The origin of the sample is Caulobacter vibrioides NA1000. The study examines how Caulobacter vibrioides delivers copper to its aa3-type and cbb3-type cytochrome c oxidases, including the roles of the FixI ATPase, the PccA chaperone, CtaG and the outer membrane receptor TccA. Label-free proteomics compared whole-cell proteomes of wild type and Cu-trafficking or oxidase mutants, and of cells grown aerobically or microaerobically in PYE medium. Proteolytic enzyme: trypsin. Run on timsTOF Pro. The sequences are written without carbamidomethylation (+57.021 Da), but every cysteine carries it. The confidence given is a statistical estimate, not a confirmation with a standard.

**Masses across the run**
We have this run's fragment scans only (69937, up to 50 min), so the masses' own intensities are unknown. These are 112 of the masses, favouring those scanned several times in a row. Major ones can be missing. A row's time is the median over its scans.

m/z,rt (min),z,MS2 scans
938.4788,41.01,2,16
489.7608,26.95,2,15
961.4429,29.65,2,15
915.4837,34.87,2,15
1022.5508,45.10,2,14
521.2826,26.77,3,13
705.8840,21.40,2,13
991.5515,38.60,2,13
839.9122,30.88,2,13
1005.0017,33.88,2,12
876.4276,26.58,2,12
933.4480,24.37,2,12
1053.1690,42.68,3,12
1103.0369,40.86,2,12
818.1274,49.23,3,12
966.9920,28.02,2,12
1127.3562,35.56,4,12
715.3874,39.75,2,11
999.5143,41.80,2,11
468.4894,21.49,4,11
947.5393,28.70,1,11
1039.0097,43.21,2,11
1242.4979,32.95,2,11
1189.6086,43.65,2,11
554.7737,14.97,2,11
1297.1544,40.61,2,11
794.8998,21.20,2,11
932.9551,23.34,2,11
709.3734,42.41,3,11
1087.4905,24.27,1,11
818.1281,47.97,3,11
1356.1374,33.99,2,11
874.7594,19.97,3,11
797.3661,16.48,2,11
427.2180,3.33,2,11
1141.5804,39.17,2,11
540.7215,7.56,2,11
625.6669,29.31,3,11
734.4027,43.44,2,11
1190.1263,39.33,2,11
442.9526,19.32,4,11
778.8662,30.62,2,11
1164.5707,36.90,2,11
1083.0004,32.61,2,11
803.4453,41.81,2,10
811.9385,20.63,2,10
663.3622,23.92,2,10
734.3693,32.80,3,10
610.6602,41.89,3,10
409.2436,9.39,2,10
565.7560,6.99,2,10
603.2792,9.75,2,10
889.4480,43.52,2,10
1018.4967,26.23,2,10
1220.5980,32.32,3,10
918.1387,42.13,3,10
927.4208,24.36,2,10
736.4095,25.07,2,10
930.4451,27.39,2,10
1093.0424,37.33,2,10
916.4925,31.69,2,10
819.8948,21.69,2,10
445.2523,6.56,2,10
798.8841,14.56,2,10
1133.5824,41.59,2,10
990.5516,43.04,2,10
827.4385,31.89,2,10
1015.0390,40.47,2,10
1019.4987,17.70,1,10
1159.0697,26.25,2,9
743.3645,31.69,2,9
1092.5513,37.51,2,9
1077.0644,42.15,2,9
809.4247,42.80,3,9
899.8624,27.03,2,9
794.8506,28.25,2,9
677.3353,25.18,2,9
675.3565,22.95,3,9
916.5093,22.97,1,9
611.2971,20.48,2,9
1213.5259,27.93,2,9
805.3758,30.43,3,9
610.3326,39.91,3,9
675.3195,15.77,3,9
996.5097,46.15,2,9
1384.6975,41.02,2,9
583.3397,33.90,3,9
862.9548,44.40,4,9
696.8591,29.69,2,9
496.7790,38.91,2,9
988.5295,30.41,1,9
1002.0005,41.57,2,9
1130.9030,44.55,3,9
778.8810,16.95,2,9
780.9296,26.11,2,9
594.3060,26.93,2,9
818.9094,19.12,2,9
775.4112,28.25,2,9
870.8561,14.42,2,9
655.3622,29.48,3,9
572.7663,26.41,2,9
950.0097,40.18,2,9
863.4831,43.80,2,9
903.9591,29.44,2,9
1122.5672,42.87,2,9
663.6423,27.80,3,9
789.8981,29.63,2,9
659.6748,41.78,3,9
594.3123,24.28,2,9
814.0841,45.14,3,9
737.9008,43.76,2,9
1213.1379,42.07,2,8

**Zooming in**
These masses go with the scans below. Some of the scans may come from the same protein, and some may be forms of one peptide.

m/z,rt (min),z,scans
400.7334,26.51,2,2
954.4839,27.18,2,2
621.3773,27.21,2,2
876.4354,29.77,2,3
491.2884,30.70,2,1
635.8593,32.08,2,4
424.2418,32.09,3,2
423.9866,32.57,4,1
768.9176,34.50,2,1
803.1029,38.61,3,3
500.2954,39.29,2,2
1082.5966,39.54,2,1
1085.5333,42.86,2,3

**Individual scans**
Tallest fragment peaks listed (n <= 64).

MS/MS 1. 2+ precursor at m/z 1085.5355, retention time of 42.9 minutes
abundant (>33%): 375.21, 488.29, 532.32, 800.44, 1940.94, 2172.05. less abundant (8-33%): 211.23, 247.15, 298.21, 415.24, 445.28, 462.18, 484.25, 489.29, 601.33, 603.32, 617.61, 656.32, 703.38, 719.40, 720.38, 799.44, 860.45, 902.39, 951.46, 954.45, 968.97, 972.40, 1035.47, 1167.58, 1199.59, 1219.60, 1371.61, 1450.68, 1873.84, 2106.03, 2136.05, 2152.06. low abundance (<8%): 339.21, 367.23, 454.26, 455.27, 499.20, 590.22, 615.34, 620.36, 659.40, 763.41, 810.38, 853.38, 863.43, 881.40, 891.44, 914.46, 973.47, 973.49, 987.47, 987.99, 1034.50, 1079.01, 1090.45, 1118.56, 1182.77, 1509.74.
ID: VVVFSSTCATFGDPVDLPMK
Confidence: near certain
Identified fragments:
mz,ion
375.21,y3
488.29,y4
603.32,y5
799.44,y7
914.46,y8
1118.56,y10
1219.60,y11
1450.68,y13
298.21,b3
445.28,b4
532.32,b5
720.38,b7
951.46,b9
1199.59,b11
1371.61,b13
954.45,y9-NH3
601.33,b6-H2O
1034.50,b10-H2O
247.15,internal-VF

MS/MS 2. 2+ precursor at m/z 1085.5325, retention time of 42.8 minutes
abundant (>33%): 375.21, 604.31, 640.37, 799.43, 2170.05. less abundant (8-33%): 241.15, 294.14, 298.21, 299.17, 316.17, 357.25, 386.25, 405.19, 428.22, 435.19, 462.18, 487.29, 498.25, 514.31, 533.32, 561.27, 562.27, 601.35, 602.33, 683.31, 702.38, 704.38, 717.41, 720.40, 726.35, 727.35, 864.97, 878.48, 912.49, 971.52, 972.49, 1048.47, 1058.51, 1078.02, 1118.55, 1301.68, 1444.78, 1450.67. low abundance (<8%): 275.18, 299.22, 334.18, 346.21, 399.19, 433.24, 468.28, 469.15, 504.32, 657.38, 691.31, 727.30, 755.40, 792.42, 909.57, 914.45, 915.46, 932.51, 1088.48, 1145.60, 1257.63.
Same precursor as scan 1 and at about the same time. The peaks in common include scan 1's b3, b7, y3, y7, y10 and y13.
ID: VVVFSSTCATFGDPVDLPMK
Confidence: very likely
Identified fragments:
mz,ion
375.21,y3
702.38,y6
799.43,y7
1118.55,y10
1450.67,y13
298.21,b3
720.40,b7
2170.05,parent
316.17,internal-VFS-H2O
334.18,internal-VFS
346.21,internal-VVF

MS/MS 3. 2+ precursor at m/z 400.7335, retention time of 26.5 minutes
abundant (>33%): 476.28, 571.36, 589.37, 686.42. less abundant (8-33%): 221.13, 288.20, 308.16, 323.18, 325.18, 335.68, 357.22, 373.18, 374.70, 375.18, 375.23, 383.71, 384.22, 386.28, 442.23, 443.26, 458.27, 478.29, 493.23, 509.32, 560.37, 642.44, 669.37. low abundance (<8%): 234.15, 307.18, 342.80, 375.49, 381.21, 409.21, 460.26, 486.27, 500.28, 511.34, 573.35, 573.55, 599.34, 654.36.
ID: NPLTSIR
Confidence: toss-up
Alternatives: NPLTSLR [toss-up]
These differ only by I and L, which have the same mass.
Identified fragments (first sequence):
mz,ion
288.20,y2
375.23,y3
476.28,y4
589.37,y5
686.42,y6
325.18,b3
357.22,y3-H2O
458.27,y4-H2O
571.36,y5-H2O
307.18,b3-H2O
308.16,b3-NH3
409.21,b4-NH3

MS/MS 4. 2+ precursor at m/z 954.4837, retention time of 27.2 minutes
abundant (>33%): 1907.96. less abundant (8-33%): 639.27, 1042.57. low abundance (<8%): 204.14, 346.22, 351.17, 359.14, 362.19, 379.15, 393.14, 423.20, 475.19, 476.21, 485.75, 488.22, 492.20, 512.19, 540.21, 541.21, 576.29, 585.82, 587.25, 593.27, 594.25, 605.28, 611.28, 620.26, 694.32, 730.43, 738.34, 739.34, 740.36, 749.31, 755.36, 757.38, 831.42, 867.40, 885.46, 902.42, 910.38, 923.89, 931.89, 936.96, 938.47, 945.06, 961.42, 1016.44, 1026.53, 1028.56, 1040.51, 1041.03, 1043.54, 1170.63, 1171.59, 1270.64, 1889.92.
ID: VFNDYVQPNTQVAEKR
Confidence: very likely
Identified fragments:
mz,ion
730.43,y6
1042.57,y9
1170.63,y10
585.82,y10^2
831.42,y14^2
476.21,b4
639.27,b5
738.34,b6
611.28,a5
1907.96,parent

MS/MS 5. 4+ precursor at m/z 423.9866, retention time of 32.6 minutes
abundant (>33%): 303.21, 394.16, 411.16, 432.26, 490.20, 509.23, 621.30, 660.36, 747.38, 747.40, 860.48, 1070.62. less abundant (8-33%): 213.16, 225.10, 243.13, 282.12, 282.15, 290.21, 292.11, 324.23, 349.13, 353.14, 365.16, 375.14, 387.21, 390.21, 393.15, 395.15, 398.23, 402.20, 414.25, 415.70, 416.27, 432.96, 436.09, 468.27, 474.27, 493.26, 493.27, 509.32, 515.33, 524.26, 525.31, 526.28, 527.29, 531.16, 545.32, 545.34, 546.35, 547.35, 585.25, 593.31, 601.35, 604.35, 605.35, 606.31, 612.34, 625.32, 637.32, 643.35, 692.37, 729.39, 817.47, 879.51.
ID: LVTGDHPLLSDLEKR
Confidence: near certain
Identified fragments:
mz,ion
303.21,y2
432.26,y3
545.34,y4
660.36,y5
747.40,y6
860.48,y7
1070.62,y9
604.35,y10^2
527.29,y14^3
213.16,b2
414.25,y3-H2O
729.39,y6-H2O
324.23,internal-PLL
526.28,internal-PLLSD

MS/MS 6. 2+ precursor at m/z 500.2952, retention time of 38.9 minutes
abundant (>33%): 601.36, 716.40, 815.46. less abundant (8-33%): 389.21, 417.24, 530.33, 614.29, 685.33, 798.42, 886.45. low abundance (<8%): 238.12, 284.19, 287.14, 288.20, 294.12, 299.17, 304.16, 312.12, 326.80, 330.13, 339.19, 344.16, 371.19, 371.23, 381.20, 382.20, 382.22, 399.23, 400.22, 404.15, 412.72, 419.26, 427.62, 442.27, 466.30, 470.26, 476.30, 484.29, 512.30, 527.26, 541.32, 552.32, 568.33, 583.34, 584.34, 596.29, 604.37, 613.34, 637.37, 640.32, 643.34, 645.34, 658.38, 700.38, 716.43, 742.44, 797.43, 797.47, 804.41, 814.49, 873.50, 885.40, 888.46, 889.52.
ID: LVDAIAELR
Confidence: likely
Alternatives: LVADIAELR [long shot]
The order of two neighbouring residues is in doubt.
Identified fragments (first sequence):
mz,ion
288.20,y2
417.24,y3
601.36,y5
399.23,b4
512.30,b5
583.34,b6
400.22,y3-NH3
584.34,y5-NH3
371.23,a4

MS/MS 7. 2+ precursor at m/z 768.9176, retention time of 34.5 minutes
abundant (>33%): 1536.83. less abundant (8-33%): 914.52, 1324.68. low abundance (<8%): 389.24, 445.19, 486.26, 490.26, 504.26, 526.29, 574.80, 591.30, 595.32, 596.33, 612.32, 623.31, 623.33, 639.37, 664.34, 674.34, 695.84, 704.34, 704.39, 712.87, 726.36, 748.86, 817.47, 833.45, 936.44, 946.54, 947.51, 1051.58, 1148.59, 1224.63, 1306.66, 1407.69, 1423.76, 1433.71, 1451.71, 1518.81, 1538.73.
Compared with scan 5, the neutral mass is about 156.10 Da lighter. Moved by the same mass: scan 5's y4 to 389.24 (y3 here), y5 to 504.26 (y4 here), y6 to 591.30 (y5 here), y7 to 704.39 (y6 here), y9 to 914.52 (y8 here).
ID: LVTGDHPLLSDLEK
Confidence: near certain
Identified fragments:
mz,ion
389.24,y3
504.26,y4
591.30,y5
704.39,y6
817.47,y7
914.52,y8
1051.58,y9
526.29,y9^2
612.32,y11^2
1324.68,y12
1423.76,y13
486.26,b5
623.31,b6
833.45,b8
946.54,b9
1148.59,b11
574.80,b11^2
1306.66,y12-H2O
595.32,a6
1536.83,parent
445.19,internal-SDLE
639.37,internal-PLLSDL

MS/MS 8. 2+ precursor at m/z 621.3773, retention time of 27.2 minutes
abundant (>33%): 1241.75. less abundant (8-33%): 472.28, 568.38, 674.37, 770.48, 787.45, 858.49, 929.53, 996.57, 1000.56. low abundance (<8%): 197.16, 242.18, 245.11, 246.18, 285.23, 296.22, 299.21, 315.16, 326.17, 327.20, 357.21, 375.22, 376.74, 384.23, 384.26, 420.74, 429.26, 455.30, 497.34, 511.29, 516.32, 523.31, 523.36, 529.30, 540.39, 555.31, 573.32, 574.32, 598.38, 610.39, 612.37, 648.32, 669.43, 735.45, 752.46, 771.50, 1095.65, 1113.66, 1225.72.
ID: KLAAALTTPEVK
Confidence: near certain
Identified fragments:
mz,ion
246.18,y2
375.22,y3
472.28,y4
573.32,y5
674.37,y6
787.45,y7
858.49,y8
929.53,y9
1000.56,y10
1113.66,y11
242.18,b2
384.26,b4
455.30,b5
568.38,b6
669.43,b7
770.48,b8
996.57,b10
1095.65,b11
357.21,y3-H2O
555.31,y5-H2O
420.74,y8-H2O^2
752.46,b8-H2O
376.74,b8-H2O^2
285.23,a3
612.37,parent-H2O^2
1241.75,parent
326.17,internal-PEV

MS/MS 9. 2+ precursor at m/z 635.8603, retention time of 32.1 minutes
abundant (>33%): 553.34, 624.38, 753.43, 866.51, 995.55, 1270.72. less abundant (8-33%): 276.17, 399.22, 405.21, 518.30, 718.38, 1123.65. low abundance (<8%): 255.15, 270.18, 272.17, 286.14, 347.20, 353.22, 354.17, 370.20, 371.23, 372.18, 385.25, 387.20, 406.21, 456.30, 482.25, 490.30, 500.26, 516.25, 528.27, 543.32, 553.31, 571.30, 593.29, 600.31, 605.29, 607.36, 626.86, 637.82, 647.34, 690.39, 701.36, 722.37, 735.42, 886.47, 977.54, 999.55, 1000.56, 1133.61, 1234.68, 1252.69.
ID: FKELEAPALPR
Confidence: near certain
Identified fragments:
mz,ion
272.17,y2
385.25,y3
456.30,y4
553.34,y5
624.38,y6
753.43,y7
866.51,y8
995.55,y9
1123.65,y10
276.17,b2
405.21,b3
518.30,b4
647.34,b5
718.38,b6
886.47,b8
999.55,b9
255.15,y2-NH3
607.36,y6-NH3
735.42,y7-H2O
977.54,y9-H2O
387.20,b3-H2O
490.30,a4
626.86,parent-H2O^2
1270.72,parent
353.22,internal-APAL
371.23,internal-KEL
372.18,internal-ELE

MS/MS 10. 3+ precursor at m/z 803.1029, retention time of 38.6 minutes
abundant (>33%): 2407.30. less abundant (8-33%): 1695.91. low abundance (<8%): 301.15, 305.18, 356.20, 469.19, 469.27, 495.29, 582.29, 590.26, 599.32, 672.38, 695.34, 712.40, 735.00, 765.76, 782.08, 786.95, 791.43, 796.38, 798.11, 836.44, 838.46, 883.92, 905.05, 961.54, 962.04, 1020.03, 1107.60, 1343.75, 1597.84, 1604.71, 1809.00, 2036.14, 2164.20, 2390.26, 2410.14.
ID: DKGANLIPLQGVHVEPIGTYSAK
Confidence: very likely
Identified fragments:
mz,ion
305.18,y3
836.44,y8
1695.91,y16
1809.00,y17
961.54,y18^2
2036.14,y19
2164.20,y21
301.15,b3
599.32,b6
712.40,b7
1107.60,b11
1343.75,b13
672.38,b13^2
582.29,b6-NH3
791.43,b8-H2O
2407.30,parent
356.20,internal-GANL
495.29,internal-PLQGV
962.04,y18^2 isotope

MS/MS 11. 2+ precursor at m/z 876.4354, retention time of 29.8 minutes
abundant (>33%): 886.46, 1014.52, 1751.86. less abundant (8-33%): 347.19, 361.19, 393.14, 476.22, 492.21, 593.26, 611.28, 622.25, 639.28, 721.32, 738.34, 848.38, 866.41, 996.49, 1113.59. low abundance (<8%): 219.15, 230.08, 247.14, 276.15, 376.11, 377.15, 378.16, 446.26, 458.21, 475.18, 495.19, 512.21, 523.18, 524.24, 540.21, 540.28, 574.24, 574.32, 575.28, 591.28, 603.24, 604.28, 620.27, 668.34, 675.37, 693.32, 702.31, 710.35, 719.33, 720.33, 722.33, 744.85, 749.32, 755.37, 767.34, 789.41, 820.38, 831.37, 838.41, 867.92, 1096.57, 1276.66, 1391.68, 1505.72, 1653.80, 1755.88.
Against scan 4, the neutral mass is about 156.10 Da lighter. The peaks in common include that scan's b4, b5 and b6. Moved by the same mass: scan 4's y6 to 574.32 (y5 here), y9 to 886.46 (y8 here), y10 to 1014.52 (y9 here).
ID: VFNDYVQPNTQVAEK
Confidence: near certain
Identified fragments:
mz,ion
276.15,y2
347.19,y3
446.26,y4
574.32,y5
675.37,y6
789.41,y7
886.46,y8
1014.52,y9
1113.59,y10
1276.66,y11
1391.68,y12
1505.72,y13
247.14,b2
361.19,b3
476.22,b4
639.28,b5
738.34,b6
866.41,b7
1096.57,y10-NH3
744.85,y13-NH3^2
458.21,b4-H2O
622.25,b5-NH3
720.33,b6-H2O
721.32,b6-NH3
219.15,a2
611.28,a5
710.35,a6
838.41,a7
867.92,parent-NH3^2
1751.86,parent
230.08,internal-ND
377.15,internal-FND
378.16,internal-DYV
393.14,internal-NDY
492.21,internal-NDYV
540.21,internal-FNDY
540.28,internal-PNTQV

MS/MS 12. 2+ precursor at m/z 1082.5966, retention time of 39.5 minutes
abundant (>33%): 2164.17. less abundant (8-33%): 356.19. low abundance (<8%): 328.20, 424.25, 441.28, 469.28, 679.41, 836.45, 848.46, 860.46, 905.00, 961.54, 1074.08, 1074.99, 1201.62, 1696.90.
Relative to scan 10, this peptide measures about 243.11 Da lighter. Shared peaks include that scan's y8 and y18^2. Shifted by that mass: scan 10's b7 to 469.28 (b5 here).
ID: GANLIPLQGVHVEPIGTYSAK
Confidence: very likely
Identified fragments:
mz,ion
836.45,y8
1201.62,y11
848.46,y16^2
905.00,y17^2
961.54,y18^2
356.19,b4
469.28,b5
679.41,b7
328.20,a4
441.28,a5
1074.08,parent-NH3^2
2164.17,parent

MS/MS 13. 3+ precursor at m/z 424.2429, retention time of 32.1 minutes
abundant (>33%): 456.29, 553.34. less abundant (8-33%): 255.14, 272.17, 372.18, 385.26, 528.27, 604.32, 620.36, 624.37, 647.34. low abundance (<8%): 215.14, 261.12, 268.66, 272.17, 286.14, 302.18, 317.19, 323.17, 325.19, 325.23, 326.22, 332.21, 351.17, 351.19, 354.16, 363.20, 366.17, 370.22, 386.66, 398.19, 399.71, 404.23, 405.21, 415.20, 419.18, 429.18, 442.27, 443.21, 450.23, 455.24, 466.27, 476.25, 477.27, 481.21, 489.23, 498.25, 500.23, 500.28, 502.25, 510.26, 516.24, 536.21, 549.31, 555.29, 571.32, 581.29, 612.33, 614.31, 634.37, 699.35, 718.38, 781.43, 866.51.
The same neutral mass as scan 9, at another charge and at about the same time. Recurring here: that scan's b3, b5, b6, y2, y3, y4, y5 and y8.
ID: FKELEAPALPR
Confidence: near certain
Identified fragments:
mz,ion
272.17,y2
385.26,y3
456.29,y4
553.34,y5
866.51,y8
405.21,b3
647.34,b5
718.38,b6
500.28,b9^2
255.14,y2-NH3
268.66,y5-NH3^2
399.71,b7-NH3^2
372.18,internal-ELE
443.21,internal-ELEA

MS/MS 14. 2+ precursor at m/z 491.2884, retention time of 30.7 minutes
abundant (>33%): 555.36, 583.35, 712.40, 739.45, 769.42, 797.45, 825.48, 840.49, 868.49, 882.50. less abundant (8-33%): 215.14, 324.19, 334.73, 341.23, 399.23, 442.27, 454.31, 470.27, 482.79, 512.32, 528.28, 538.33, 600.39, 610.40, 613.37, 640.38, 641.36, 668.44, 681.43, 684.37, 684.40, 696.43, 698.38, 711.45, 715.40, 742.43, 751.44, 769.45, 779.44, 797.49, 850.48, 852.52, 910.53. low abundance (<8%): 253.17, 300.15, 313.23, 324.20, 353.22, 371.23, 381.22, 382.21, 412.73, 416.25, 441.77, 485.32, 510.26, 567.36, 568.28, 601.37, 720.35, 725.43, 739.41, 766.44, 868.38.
ID: unidentified

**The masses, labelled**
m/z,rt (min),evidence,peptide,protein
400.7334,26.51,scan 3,NPLTSIR (I or L uncertain),Lipoprotein (A0A0H3CD03)
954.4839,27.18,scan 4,VFNDYVQPNTQVAEKR,Lipoprotein (A0A0H3CD03)
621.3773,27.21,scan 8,KLAAALTTPEVK,Lipoprotein (A0A0H3CD03)
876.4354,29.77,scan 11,VFNDYVQPNTQVAEK,Lipoprotein (A0A0H3CD03)
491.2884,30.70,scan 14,unlabelled,-
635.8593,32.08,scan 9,FKELEAPALPR,Lipoprotein (A0A0H3CD03)
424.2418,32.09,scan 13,FKELEAPALPR,Lipoprotein (A0A0H3CD03)
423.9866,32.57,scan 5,LVTGDHPLLSDLEKR,bioF
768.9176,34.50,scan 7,LVTGDHPLLSDLEK,bioF
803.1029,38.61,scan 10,DKGANLIPLQGVHVEPIGTYSAK,Lipoprotein (A0A0H3CD03)
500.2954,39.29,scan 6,LVDAIAELR (uncertain),"a variant or close relative of bioF, if the peptide is right"
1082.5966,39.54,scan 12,GANLIPLQGVHVEPIGTYSAK,Lipoprotein (A0A0H3CD03)
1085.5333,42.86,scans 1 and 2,VVVFSSTCATFGDPVDLPMK,UDP-glucose 4-epimerase (A0A0H3C4G6)

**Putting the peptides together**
- Scans 3, 4, 8, 9, 10, 11, 12 and 13: 7 peptides of Lipoprotein (CCNA_02747, A0A0H3CD03). These scans cover residues 66-81, 99-121, 163-169, 180-190 and 244-255 of its 270 residues.
- Scans 5 and 7: 2 peptides of Putative 8-amino-7-oxononanoate synthase (bioF, B8GVE2). These scans cover residues 79-93 of its 384 residues. Scan 6 may belong here too.